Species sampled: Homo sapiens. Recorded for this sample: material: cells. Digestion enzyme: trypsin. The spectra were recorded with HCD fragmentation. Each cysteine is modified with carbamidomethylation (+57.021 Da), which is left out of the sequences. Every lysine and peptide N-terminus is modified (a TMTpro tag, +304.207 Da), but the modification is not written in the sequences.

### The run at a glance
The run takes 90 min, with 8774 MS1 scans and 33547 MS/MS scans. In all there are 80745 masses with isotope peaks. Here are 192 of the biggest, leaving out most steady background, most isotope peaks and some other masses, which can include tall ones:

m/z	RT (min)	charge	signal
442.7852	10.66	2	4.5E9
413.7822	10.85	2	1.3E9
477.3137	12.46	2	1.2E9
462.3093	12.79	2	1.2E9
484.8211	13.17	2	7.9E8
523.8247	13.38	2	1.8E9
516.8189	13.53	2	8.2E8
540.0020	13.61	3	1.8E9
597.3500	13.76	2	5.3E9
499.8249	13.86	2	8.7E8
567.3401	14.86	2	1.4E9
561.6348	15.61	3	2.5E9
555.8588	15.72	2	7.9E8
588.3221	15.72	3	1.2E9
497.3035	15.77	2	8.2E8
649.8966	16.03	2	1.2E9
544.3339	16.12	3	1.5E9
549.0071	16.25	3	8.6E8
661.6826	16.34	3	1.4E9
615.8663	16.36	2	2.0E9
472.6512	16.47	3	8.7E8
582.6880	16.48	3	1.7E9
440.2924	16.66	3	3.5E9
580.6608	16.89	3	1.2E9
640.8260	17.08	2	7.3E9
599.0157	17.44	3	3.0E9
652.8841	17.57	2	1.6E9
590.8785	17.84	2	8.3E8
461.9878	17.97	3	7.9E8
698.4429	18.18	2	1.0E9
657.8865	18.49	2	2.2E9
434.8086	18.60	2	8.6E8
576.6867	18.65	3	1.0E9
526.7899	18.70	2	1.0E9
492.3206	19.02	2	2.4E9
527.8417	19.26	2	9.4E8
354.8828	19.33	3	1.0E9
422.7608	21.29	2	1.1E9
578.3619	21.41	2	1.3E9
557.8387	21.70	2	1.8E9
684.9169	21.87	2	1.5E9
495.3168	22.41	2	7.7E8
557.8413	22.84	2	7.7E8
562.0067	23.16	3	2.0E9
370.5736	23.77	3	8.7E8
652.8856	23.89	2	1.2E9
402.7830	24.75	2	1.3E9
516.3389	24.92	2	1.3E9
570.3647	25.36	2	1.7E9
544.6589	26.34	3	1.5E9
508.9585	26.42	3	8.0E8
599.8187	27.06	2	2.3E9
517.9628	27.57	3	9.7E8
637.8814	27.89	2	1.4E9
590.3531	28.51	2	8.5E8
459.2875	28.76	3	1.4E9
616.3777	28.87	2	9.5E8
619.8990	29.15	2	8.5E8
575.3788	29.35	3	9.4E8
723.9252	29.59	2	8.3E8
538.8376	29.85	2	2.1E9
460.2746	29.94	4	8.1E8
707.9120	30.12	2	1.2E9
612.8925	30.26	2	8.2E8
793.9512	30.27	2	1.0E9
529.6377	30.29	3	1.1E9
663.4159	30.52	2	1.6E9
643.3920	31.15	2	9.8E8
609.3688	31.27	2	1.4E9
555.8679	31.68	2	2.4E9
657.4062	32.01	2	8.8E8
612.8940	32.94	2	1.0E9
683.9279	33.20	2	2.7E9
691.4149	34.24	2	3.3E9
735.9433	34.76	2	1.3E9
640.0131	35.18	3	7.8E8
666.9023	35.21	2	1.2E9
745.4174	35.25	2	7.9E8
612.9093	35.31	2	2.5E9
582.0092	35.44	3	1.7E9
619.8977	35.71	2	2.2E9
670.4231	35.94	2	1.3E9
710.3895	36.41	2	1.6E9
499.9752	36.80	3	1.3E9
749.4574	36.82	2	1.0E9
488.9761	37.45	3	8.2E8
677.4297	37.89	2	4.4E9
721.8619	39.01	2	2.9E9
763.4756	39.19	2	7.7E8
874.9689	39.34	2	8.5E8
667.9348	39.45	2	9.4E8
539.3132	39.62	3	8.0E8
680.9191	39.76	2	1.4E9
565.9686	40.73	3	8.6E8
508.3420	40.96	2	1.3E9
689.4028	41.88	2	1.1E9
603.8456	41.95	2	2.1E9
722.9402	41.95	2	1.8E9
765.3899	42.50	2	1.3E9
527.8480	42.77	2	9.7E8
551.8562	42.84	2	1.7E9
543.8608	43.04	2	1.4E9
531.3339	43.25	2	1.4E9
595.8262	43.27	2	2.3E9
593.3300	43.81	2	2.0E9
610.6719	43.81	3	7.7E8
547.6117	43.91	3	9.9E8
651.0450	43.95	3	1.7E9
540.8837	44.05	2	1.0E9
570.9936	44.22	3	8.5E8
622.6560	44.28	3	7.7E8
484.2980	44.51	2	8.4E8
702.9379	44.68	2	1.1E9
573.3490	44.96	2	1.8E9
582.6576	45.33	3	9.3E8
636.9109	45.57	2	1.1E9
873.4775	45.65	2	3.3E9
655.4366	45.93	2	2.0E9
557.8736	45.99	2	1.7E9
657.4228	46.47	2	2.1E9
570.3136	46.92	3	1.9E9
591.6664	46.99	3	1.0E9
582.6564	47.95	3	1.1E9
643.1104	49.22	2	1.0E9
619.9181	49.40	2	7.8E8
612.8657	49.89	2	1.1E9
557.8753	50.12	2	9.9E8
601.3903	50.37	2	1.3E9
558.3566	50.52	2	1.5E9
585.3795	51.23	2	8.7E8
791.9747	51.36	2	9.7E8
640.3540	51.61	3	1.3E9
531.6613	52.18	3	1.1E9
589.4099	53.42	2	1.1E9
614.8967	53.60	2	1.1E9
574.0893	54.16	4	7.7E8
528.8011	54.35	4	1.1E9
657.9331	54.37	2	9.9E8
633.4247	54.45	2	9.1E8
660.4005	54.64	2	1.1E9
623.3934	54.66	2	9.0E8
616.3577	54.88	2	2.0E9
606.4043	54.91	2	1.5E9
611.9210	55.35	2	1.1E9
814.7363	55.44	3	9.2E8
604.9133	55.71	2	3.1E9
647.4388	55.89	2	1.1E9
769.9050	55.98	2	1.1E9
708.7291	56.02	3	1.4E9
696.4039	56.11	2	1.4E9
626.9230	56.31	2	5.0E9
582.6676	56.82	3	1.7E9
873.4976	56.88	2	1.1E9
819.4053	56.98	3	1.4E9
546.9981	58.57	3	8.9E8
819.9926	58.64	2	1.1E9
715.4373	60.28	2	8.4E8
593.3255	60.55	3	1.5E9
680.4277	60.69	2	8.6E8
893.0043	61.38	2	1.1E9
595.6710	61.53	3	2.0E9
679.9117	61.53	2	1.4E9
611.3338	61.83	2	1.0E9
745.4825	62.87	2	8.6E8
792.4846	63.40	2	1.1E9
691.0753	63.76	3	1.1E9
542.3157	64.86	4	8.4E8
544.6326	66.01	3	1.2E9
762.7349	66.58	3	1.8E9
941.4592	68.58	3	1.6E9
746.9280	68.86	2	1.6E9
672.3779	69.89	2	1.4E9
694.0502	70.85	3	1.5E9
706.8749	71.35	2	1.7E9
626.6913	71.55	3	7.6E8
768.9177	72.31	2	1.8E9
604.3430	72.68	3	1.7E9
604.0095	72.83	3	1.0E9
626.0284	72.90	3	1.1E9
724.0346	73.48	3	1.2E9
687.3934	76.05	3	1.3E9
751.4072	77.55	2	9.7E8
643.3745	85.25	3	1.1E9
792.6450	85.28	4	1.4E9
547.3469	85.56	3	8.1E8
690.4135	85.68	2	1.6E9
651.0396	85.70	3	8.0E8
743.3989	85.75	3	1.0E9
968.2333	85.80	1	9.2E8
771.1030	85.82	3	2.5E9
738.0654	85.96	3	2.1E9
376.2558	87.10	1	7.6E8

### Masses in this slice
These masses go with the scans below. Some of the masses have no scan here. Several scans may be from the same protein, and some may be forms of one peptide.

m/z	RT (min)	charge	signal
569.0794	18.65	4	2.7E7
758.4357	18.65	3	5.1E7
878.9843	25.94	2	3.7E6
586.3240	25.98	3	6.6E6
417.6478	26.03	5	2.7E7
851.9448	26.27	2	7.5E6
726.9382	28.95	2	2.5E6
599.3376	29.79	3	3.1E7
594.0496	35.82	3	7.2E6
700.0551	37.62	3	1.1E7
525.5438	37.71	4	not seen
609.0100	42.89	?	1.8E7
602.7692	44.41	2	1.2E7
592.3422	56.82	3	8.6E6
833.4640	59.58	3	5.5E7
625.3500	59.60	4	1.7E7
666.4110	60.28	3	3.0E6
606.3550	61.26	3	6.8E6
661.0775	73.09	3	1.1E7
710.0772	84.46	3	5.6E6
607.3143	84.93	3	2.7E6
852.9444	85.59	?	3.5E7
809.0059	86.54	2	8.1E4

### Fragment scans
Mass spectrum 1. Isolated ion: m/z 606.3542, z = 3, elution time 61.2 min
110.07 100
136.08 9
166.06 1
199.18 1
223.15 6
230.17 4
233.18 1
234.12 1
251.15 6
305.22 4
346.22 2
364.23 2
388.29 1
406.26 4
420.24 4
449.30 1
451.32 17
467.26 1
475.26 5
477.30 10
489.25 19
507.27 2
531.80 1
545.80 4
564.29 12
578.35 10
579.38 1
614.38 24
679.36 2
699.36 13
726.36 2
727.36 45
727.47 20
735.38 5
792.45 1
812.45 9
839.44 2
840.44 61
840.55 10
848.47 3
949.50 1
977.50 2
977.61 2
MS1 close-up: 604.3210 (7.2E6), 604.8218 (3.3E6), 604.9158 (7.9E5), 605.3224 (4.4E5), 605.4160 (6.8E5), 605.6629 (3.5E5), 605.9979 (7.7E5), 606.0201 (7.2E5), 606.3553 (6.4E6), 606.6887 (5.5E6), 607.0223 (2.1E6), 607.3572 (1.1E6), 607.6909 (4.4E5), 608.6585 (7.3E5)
Top hit: DSGYLHLLYK
Confidence in the match: 99%
Source protein: Nuclear pore complex protein Nup214 (NUP214, P35658)
Peaks accounted for: 110.07 = imm H; 136.08 = imm Y; 223.15 = int(LH-CO); 251.15 = int(LH); 305.22 = intact tag; 364.23 = y3^2; 420.24 = b1; 451.32 = y1; 489.25 = b6^2; 507.27 = b2; 545.80 = b7^2; 564.29 = b3; 614.38 = y2; 699.36 = a4; 727.36 = b4; 727.47 = y3; 812.45 = a5; 840.44 = b5; 840.55 = y4; 949.50 = a6; 977.50 = b6; 977.61 = y5

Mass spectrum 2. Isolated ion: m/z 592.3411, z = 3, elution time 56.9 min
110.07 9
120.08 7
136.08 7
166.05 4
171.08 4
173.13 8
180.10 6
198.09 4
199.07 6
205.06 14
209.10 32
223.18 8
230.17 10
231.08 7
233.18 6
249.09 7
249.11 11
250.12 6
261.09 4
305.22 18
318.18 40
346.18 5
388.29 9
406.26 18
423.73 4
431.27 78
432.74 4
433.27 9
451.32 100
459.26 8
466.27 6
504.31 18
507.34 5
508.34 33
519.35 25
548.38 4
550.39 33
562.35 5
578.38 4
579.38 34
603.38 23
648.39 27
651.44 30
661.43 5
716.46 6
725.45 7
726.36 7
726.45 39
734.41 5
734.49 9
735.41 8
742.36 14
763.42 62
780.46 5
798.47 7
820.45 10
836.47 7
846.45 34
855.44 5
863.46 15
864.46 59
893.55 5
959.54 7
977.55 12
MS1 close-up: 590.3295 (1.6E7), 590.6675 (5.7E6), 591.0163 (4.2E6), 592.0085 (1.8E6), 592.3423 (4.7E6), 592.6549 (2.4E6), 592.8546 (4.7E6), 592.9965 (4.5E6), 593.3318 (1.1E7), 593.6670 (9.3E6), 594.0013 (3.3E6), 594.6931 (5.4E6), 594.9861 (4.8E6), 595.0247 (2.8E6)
Top hit: TIEDTLM(+15.99)TVK
Confidence in the match: 99%
Source protein: Arfaptin-1 (ARFIP1, P53367)
Peaks accounted for: 231.08 = int(M(+15.99)T-H2O); 249.09 = int(M(+15.99)T); 305.22 = intact tag; 406.26 = b1; 451.32 = y1; 519.35 = b2; 550.39 = y2; 648.39 = b3; 651.44 = y3; 763.42 = b4; 780.46 = y4-H2O; 798.47 = y4; 836.47 = a5; 846.45 = b5-H2O; 864.46 = b5; 893.55 = y5-H2O; 959.54 = b6-H2O; 977.55 = b6

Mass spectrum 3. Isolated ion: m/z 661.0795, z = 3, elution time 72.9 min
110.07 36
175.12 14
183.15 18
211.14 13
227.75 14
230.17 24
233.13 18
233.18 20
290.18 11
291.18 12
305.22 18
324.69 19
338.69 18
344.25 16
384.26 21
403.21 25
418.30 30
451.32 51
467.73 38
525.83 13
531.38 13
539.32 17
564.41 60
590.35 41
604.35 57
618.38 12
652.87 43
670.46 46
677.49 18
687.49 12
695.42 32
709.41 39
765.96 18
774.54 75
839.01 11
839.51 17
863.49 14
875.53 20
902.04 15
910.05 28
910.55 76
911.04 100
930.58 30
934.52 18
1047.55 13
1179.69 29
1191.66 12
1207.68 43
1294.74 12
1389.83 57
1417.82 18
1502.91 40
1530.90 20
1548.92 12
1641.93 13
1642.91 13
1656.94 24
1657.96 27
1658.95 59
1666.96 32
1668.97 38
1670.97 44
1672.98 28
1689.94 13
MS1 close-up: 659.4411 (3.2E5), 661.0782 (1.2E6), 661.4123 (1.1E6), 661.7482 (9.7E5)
Top hit: LIRPYMEPILK
Confidence in the match: 99%
Source protein: Serine/threonine-protein kinase mTOR (MTOR, P42345)
Peaks accounted for: 305.22 = intact tag; 344.25 = b3^2; 384.26 = b4-NH3^2; 418.30 = b1; 451.32 = y1; 531.38 = b2; 564.41 = y2; 590.35 = y7-H2O^2; 604.35 = b7^2; 652.87 = b8^2; 670.46 = b3-NH3; 677.49 = y3; 687.49 = b3; 709.41 = b9^2; 765.96 = b10^2; 774.54 = y4; 930.58 = b5-NH3; 1179.69 = y7-H2O; 1207.68 = b7; 1294.74 = y8; 1389.83 = a9; 1417.82 = b9; 1502.91 = a10; 1530.90 = b10

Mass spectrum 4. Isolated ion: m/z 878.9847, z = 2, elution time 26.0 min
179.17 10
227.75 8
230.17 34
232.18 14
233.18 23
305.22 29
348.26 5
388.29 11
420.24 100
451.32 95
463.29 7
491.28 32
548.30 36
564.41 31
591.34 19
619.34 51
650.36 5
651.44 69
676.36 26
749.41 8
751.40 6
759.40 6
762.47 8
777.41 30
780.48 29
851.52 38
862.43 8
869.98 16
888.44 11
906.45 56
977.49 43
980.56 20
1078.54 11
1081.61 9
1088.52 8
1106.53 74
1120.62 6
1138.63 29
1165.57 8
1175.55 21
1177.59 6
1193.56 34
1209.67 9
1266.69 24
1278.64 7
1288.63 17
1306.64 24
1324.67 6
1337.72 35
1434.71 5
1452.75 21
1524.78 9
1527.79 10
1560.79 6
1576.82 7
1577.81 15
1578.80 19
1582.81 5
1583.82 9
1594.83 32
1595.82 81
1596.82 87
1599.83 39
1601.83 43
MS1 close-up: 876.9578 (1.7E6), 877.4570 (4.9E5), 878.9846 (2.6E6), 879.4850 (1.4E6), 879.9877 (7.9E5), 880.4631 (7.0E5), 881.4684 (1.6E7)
Top hit: DAGAGTEAESLK
Confidence in the match: 99%
Source protein: Glutamate-rich protein 5 (ERICH5, Q6P6B1)
Peaks accounted for: 305.22 = intact tag; 420.24 = b1; 451.32 = y1; 463.29 = a2; 491.28 = b2; 548.30 = b3; 564.41 = y2; 591.34 = a4; 619.34 = b4; 651.44 = y3; 676.36 = b5; 749.41 = a6; 759.40 = b6-H2O; 762.47 = y4-H2O; 777.41 = b6; 780.48 = y4; 851.52 = y5; 869.98 = parent-H2O^2; 888.44 = b7-H2O; 906.45 = b7; 977.49 = b8; 980.56 = y6; 1078.54 = a9; 1081.61 = y7; 1088.52 = b9-H2O; 1106.53 = b9; 1120.62 = y8-H2O; 1138.63 = y8; 1165.57 = a10; 1175.55 = b10-H2O; 1193.56 = b10; 1209.67 = y9; 1266.69 = y10; 1288.63 = b11-H2O; 1306.64 = b11; 1337.72 = y11

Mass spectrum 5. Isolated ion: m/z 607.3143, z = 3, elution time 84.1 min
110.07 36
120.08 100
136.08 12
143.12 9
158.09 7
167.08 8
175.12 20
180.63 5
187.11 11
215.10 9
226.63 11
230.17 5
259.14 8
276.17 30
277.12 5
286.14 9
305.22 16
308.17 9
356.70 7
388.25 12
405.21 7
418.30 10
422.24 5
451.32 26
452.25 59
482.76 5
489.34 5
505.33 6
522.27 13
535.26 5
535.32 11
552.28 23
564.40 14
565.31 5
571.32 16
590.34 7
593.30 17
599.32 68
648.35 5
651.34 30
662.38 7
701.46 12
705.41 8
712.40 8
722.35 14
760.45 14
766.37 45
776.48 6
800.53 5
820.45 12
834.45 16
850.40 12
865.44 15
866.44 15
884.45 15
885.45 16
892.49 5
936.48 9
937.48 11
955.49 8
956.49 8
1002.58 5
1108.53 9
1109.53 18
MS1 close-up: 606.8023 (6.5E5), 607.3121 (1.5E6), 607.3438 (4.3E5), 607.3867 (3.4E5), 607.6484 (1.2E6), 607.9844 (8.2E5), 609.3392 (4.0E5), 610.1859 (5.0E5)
Top hit: M(+15.99)FLGDAVDVFETR
Confidence in the match: 99%
Source protein: Nucleoporin p58/p45 (NUP58, Q9BVL2)
Peaks accounted for: 120.08 = imm F; 158.09 = y1-NH3; 175.12 = y1; 187.11 = int(VD-CO); 215.10 = int(VD); 259.14 = y2-NH3; 276.17 = y2; 277.12 = int(FE); 286.14 = int(LGD); 305.22 = intact tag; 405.21 = y3; 452.25 = b1; 535.32 = b2-CH4SO; 552.28 = y4; 571.32 = a2; 599.32 = b2; 651.34 = y5; 712.40 = b3; 766.37 = y6; 820.45 = b5-CH4SO; 865.44 = y7; 866.44 = b5-H2O; 884.45 = b5; 885.45 = b5 isotope; 936.48 = y8; 937.48 = b6-H2O; 955.49 = b6; 956.49 = b6 isotope; 1108.53 = y10

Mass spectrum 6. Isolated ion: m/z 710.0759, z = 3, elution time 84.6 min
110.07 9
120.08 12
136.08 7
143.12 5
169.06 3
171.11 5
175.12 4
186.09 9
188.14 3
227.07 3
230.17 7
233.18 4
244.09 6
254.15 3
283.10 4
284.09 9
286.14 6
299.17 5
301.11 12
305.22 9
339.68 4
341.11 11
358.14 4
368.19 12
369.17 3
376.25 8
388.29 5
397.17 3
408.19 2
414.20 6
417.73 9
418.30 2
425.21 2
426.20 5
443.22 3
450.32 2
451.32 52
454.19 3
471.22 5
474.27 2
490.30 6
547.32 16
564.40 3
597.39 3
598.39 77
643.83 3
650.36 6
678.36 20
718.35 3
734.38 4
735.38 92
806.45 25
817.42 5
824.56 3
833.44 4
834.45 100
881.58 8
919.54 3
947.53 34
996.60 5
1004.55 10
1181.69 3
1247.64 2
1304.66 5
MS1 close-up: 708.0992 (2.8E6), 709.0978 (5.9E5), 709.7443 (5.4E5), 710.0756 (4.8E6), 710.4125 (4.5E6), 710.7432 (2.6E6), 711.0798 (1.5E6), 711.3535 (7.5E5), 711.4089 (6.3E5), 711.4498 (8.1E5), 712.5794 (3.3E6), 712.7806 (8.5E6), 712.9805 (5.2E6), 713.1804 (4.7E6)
Top hit: ANGMGVIGQDGLLFK
Confidence in the match: 99%
Source protein: Exosome complex component RRP40 (EXOSC3, Q9NQT5)
Peaks accounted for: 120.08 = imm F; 143.12 = int(IG-CO); 171.11 = int(IG); 186.09 = int(GQ); 244.09 = int(QD); 286.14 = int(DGL); 299.17 = int(IGQ); 301.11 = int(GQD); 305.22 = intact tag; 358.14 = int(GQDG); 376.25 = b1; 414.20 = int(IGQD); 451.32 = y1; 490.30 = b2; 547.32 = b3; 598.39 = y2; 650.36 = a4; 678.36 = b4; 718.35 = b5-NH3; 735.38 = b5; 806.45 = a6; 817.42 = b6-NH3; 824.56 = y4; 834.45 = b6; 881.58 = y5; 919.54 = a7; 947.53 = b7; 996.60 = y6; 1004.55 = b8; 1181.69 = y8; 1247.64 = b10; 1304.66 = b11

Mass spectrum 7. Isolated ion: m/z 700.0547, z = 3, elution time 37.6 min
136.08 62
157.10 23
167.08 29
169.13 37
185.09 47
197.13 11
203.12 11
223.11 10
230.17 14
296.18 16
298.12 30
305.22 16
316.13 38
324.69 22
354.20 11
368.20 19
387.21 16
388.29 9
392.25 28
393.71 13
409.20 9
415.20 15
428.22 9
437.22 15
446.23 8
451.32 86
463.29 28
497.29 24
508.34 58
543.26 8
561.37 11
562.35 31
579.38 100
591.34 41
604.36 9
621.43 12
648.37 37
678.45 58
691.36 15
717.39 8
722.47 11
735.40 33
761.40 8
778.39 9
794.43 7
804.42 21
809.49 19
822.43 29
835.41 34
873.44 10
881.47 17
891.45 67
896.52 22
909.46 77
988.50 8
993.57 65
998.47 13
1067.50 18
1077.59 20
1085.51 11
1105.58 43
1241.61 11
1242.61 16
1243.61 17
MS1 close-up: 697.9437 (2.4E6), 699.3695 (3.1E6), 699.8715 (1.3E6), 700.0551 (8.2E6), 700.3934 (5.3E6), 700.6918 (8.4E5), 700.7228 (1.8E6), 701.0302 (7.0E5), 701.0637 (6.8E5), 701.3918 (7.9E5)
Top hit: SAQGSSSPVPSMVQK
Confidence in the match: 99%
Source protein: Nuclear pore complex protein Nup214 (NUP214, P35658)
Peaks accounted for: 157.10 = int(SP-CO); 167.08 = int(SP-H2O); 169.13 = int(PV-CO); 185.09 = int(SP); 197.13 = int(PV); 298.12 = int(PSM-H2O); 305.22 = intact tag; 316.13 = int(PSM); 392.25 = b1; 415.20 = int(VPSM); 451.32 = y1; 463.29 = b2; 497.29 = y6^2; 543.26 = int(PSMVQ); 561.37 = y2-H2O; 562.35 = y2-NH3; 579.38 = y2; 591.34 = b3; 648.37 = b4; 678.45 = y3; 717.39 = b5-H2O; 735.40 = b5; 794.43 = a6; 804.42 = b6-H2O; 809.49 = y4; 822.43 = b6; 881.47 = a7; 891.45 = b7-H2O; 896.52 = y5; 909.46 = b7; 988.50 = b8-H2O; 993.57 = y6; 1077.59 = a9; 1105.58 = b9

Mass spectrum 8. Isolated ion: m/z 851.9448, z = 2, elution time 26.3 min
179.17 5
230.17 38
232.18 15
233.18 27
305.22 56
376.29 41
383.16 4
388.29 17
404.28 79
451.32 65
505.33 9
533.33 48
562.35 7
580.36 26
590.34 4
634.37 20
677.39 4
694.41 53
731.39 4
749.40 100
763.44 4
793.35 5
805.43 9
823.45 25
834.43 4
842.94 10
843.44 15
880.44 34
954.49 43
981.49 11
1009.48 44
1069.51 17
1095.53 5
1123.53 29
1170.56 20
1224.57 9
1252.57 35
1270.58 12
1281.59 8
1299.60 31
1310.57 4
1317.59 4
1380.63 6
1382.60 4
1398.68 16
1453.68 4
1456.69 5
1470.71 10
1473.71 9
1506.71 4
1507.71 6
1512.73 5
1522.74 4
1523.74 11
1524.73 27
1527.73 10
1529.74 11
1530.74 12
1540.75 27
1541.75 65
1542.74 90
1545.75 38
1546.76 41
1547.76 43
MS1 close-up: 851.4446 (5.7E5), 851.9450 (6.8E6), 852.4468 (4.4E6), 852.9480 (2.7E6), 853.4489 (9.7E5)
Top hit: VETDMENEK
Confidence in the match: 99%
Source protein: Glutamate-rich protein 5 (ERICH5, Q6P6B1)
Peaks accounted for: 305.22 = intact tag; 376.29 = a1; 404.28 = b1; 451.32 = y1; 505.33 = a2; 533.33 = b2; 562.35 = y2-H2O; 580.36 = y2; 634.37 = b3; 677.39 = y3-NH3; 694.41 = y3; 731.39 = b4-H2O; 749.40 = b4; 805.43 = y4-H2O; 823.45 = y4; 842.94 = parent-H2O^2; 843.44 = parent-NH3^2; 880.44 = b5; 954.49 = y5; 981.49 = a6; 1009.48 = b6; 1069.51 = y6; 1095.53 = a7; 1123.53 = b7; 1170.56 = y7; 1224.57 = a8; 1252.57 = b8; 1281.59 = y8-H2O; 1299.60 = y8

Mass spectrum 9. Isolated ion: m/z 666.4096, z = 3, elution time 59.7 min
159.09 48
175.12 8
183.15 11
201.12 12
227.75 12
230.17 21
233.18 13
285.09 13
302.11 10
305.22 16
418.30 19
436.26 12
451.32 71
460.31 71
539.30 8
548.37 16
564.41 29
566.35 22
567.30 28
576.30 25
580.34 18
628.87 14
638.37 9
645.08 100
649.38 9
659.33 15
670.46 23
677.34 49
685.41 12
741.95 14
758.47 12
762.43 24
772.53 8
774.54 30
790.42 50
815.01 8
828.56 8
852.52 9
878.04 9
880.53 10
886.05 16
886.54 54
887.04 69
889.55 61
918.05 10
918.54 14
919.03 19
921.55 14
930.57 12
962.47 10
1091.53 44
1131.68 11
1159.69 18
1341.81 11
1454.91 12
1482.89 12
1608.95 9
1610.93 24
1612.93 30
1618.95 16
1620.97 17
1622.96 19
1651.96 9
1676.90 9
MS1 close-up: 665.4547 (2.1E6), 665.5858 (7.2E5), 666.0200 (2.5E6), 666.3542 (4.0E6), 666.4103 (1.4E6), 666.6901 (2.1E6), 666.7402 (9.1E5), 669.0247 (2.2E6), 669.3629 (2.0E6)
Compared with scan 3, the neutral mass is about 15.99 Da heavier. Recurring here: that scan's b1, y1, y2 and y4.
Top hit: LIRPYM(+15.99)EPILK
Confidence in the match: 90%
Source protein: Serine/threonine-protein kinase mTOR (MTOR, P42345)
Peaks accounted for: 305.22 = intact tag; 418.30 = b1; 451.32 = y1; 539.30 = b6-NH3^2; 564.41 = y2; 645.08 = parent-CH4SO^3; 670.46 = b3-NH3; 774.54 = y4; 886.54 = y5-NH3; 930.57 = b5-NH3; 1159.69 = b7-CH4SO; 1482.89 = b10-CH4SO

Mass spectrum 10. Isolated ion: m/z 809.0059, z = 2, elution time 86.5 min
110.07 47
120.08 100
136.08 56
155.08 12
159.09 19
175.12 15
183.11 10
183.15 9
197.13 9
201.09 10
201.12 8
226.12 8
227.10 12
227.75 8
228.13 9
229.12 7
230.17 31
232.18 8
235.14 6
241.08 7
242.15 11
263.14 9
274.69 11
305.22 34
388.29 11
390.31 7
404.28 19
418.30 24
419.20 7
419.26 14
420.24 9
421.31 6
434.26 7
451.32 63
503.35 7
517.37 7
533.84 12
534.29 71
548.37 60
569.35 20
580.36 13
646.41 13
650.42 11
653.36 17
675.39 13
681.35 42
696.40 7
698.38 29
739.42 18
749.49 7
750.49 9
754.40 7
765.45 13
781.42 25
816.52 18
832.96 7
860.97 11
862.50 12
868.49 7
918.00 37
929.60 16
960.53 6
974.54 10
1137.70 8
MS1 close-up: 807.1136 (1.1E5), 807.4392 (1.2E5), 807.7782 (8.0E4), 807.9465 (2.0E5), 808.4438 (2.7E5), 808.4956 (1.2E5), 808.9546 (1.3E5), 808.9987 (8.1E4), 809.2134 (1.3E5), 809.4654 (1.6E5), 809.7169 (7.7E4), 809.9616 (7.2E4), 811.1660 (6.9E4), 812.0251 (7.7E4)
Top hit: not identified

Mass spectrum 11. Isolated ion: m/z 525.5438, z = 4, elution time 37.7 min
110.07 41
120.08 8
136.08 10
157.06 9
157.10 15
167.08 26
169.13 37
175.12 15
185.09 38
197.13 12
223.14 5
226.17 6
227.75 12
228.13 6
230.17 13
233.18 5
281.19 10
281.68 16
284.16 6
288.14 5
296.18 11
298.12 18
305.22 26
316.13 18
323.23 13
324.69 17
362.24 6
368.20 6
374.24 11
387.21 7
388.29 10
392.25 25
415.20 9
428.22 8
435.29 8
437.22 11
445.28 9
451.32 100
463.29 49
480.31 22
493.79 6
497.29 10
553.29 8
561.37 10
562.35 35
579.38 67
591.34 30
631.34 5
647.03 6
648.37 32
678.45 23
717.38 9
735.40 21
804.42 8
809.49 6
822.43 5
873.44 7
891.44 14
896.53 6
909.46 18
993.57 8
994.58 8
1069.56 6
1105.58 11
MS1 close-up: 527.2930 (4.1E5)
Top hit: SAQGSSSPVPSMVQK via the M+1 peak
Confidence in the match: 99%
Source protein: Nuclear pore complex protein Nup214 (NUP214, P35658)
Peaks accounted for: 157.10 = int(SP-CO); 167.08 = int(SP-H2O); 169.13 = int(PV-CO); 185.09 = int(SP); 197.13 = int(PV); 226.17 = y1^2; 228.13 = int(VQ); 281.68 = y2-NH3^2; 284.16 = int(SPV); 298.12 = int(PSM-H2O); 305.22 = intact tag; 316.13 = int(PSM); 392.25 = b1; 415.20 = int(VPSM); 435.29 = a2; 445.28 = b2-H2O; 451.32 = y1; 463.29 = b2; 497.29 = y6^2; 561.37 = y2-H2O; 562.35 = y2-NH3; 579.38 = y2; 591.34 = b3; 631.34 = b4-NH3; 648.37 = b4; 678.45 = y3; 717.38 = b5-H2O; 735.40 = b5; 804.42 = b6-H2O; 809.49 = y4; 822.43 = b6; 891.44 = b7-H2O; 896.53 = y5; 909.46 = b7; 993.57 = y6; 994.58 = y6 isotope; 1105.58 = b9

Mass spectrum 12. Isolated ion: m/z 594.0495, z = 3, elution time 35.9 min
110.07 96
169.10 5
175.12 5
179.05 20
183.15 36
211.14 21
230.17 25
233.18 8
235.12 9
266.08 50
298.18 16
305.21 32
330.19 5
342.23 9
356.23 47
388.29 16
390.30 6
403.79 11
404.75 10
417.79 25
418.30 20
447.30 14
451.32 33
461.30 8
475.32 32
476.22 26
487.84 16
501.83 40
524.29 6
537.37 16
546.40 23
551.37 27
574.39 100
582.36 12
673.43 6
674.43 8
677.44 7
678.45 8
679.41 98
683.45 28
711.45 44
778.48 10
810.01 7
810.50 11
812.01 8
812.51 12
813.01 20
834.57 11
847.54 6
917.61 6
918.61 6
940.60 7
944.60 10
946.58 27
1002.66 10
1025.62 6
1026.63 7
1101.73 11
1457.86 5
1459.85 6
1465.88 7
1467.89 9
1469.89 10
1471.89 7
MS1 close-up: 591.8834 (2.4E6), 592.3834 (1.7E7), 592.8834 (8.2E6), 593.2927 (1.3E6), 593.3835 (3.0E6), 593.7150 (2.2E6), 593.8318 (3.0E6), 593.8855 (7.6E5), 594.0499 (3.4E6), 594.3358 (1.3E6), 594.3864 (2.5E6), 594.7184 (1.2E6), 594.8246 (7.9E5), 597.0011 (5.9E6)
Top hit: PKPAVPMK
Confidence in the match: 80%
Next best: something else, probability 20%
Peaks accounted for: 305.21 = intact tag; 417.79 = b2^2; 451.32 = y1; 501.83 = b4^2; 551.37 = b5^2; 582.36 = y2; 679.41 = y3; 778.48 = y4; 834.57 = b2; 946.58 = y6; 1002.66 = b4; 1101.73 = b5

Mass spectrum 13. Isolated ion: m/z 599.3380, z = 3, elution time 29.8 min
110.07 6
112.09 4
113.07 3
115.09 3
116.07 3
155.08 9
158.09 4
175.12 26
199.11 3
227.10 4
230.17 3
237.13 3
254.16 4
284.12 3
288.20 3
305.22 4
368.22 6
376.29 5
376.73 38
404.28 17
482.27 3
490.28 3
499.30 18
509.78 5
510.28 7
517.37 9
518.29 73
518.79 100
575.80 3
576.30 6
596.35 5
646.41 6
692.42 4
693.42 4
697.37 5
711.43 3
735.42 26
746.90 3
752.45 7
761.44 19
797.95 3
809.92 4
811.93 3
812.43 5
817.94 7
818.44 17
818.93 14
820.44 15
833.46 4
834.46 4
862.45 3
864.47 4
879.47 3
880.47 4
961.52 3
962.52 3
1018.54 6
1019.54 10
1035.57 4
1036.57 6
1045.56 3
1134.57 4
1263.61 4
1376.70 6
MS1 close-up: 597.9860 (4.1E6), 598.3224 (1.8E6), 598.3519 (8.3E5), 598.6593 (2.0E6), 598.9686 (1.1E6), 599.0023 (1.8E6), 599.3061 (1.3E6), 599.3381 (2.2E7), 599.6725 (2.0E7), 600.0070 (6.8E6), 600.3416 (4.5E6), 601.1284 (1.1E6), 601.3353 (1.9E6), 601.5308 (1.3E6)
Top hit: VIEDGPEPRPNLR
Confidence in the match: 99%
Source protein: RNA helicase aquarius (AQR, O60306)
Peaks accounted for: 112.09 = imm R-NH3; 155.08 = int(GP); 158.09 = y1-NH3; 175.12 = y1; 199.11 = int(PE-CO); 227.10 = int(PE); 254.16 = int(PR); 284.12 = int(GPE); 288.20 = y2; 305.22 = intact tag; 368.22 = y6-NH3^2; 376.29 = a1; 376.73 = y6^2; 404.28 = b1; 482.27 = y4-NH3; 499.30 = y4; 509.78 = y9-NH3^2; 510.28 = y9-NH3^2 isotope; 517.37 = b2; 518.29 = y9^2; 575.80 = y10^2; 646.41 = b3; 735.42 = y6-NH3; 752.45 = y6; 761.44 = b4; 864.47 = y7-NH3; 961.52 = y8-NH3; 962.52 = y8-NH3 isotope; 1018.54 = y9-NH3; 1035.57 = y9

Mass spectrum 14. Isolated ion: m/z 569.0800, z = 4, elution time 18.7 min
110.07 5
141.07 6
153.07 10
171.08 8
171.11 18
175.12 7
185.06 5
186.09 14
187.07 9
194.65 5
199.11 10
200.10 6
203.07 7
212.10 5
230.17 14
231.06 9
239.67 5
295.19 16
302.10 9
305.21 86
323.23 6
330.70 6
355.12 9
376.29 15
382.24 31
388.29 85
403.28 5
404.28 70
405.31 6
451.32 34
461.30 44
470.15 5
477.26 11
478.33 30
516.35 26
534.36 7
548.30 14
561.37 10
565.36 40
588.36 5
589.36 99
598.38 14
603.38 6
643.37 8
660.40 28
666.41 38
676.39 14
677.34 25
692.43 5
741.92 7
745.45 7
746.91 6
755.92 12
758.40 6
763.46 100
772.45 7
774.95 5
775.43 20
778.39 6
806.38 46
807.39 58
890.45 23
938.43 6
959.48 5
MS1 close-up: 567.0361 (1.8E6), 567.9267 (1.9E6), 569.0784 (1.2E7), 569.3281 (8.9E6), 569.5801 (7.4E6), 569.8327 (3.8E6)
Top hit: VGQADDSTKPTNK
Confidence in the match: 99%
Source protein: Nuclear pore complex protein Nup214 (NUP214, P35658)
Peaks accounted for: 171.11 = int(PT-CO); 185.06 = int(DS-H2O); 186.09 = int(GQ); 187.07 = int(AD); 199.11 = int(PT); 200.10 = int(QA); 203.07 = int(DS); 231.06 = int(DD); 302.10 = int(ADD); 305.21 = intact tag; 376.29 = a1; 382.24 = y4^2; 404.28 = b1; 451.32 = y1; 461.30 = b2; 516.35 = int(TK-H2O); 534.36 = int(TK); 561.37 = a3; 565.36 = y2; 589.36 = b3; 598.38 = y5^2; 643.37 = b4-NH3; 660.40 = b4; 666.41 = y3; 692.43 = y7^2; 745.45 = y4-H2O; 746.91 = b9-H2O^2; 755.92 = b9^2; 758.40 = b5-NH3; 763.46 = y4; 775.43 = b5; 890.45 = b6; 959.48 = b7-H2O

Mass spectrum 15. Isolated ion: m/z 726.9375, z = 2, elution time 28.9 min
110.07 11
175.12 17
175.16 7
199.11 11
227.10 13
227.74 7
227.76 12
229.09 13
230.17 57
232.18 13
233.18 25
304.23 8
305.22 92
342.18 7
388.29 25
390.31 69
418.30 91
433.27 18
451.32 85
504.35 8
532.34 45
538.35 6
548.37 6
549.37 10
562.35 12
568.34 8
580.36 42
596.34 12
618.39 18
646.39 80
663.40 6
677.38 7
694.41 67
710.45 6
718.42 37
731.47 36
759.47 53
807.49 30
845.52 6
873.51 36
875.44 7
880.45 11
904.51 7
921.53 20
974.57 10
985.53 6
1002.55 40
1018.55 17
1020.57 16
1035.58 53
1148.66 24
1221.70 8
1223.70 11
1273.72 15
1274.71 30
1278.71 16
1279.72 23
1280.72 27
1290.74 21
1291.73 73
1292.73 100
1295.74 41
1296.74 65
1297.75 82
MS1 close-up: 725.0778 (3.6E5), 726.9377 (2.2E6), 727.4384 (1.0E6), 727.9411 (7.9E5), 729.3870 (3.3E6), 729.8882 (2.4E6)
Top hit: INNQVEK
Confidence in the match: 95%
Source protein: SMC5-SMC6 complex localization factor protein 1 (SLF1, Q9BQI6) (or a close relative)
Peaks accounted for: 305.22 = intact tag; 342.18 = int(NQV); 390.31 = a1; 418.30 = b1; 451.32 = y1; 504.35 = a2; 532.34 = b2; 562.35 = y2-H2O; 580.36 = y2; 618.39 = a3; 646.39 = b3; 718.42 = parent-NH3^2; 807.49 = y4; 845.52 = a5; 873.51 = b5; 904.51 = y5-NH3; 921.53 = y5; 974.57 = a6; 985.53 = b6-NH3; 1002.55 = b6; 1018.55 = y6-NH3; 1035.58 = y6

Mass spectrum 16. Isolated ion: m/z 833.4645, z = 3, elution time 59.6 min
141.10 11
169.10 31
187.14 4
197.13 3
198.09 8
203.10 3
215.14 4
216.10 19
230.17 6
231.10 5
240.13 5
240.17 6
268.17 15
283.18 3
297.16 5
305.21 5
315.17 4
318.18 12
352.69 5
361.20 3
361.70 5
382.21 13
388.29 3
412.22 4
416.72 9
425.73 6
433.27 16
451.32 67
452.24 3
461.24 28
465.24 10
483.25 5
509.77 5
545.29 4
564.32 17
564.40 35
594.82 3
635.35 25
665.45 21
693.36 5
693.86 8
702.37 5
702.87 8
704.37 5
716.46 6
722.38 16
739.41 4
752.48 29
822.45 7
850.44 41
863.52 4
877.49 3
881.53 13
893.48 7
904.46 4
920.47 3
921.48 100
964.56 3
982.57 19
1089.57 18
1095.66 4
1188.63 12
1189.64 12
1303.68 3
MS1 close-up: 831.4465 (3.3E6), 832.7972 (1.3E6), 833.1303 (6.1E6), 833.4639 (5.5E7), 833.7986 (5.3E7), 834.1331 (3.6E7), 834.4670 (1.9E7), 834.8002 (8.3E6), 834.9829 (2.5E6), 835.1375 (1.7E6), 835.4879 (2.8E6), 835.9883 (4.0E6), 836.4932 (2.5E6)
Top hit: QMASQAPAVNTLTESTLK
Confidence in the match: 99%
Source protein: Nuclear pore complex protein Nup214 (NUP214, P35658)
Peaks accounted for: 141.10 = int(AP-CO); 169.10 = int(AP); 187.14 = int(TL-CO); 197.13 = int(TL-H2O); 198.09 = int(SQ-H2O); 203.10 = int(TE-CO); 215.14 = int(TL); 216.10 = int(SQ); 231.10 = int(TE); 240.13 = int(APA); 268.17 = int(PAV); 297.16 = int(QAP); 305.21 = intact tag; 315.17 = int(VNT); 382.21 = int(PAVN); 433.27 = b1; 451.32 = y1; 483.25 = int(PAVNT); 564.32 = b2; 564.40 = y2; 635.35 = b3; 665.45 = y3; 704.37 = b4-H2O; 722.38 = b4; 752.48 = y4; 822.45 = a5; 850.44 = b5; 863.52 = y5-H2O; 881.53 = y5; 893.48 = a6; 904.46 = b6-NH3; 921.48 = b6; 964.56 = y6-H2O; 982.57 = y6; 1089.57 = b8; 1095.66 = y7; 1188.63 = b9; 1189.64 = b9 isotope

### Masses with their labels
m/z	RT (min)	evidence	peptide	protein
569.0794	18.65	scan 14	VGQADDSTKPTNK	NUP214
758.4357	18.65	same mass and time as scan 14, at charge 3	VGQADDSTKPTNK	NUP214
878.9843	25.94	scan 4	DAGAGTEAESLK	ERICH5
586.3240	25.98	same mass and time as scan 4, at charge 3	DAGAGTEAESLK	ERICH5
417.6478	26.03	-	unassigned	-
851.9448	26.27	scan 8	VETDMENEK	ERICH5
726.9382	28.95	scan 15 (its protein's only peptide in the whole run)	INNQVEK	SLF1 (or a close relative) (rests on one peptide)
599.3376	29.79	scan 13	VIEDGPEPRPNLR	AQR
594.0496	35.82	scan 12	PKPAVPMK (uncertain)	-
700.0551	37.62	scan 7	SAQGSSSPVPSMVQK	NUP214
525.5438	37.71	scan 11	SAQGSSSPVPSMVQK via the M+1 peak	NUP214
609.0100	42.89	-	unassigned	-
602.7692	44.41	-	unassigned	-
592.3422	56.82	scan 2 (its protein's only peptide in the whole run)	TIEDTLM(+15.99)TVK	ARFIP1 (rests on one peptide)
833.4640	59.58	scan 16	QMASQAPAVNTLTESTLK	NUP214
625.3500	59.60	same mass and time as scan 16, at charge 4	QMASQAPAVNTLTESTLK	NUP214
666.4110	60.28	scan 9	LIRPYM(+15.99)EPILK	MTOR
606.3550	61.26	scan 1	DSGYLHLLYK	NUP214
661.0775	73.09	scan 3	LIRPYMEPILK	MTOR
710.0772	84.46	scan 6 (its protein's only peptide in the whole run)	ANGMGVIGQDGLLFK	EXOSC3 (rests on one peptide)
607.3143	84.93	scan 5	M(+15.99)FLGDAVDVFETR	NUP58
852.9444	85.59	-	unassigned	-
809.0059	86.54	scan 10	unassigned	-

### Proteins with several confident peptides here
- Scans 1, 7, 11, 14 and 16: 4 peptides of Nuclear pore complex protein Nup214 (NUP214, P35658). These scans cover residues 651-665, 791-800, 1100-1117 and 1339-1351 of its 2090 residues.
- Scans 4 and 8: 2 peptides of Glutamate-rich protein 5 (ERICH5, Q6P6B1). These scans cover residues 133-144 and 344-352 of its 374 residues.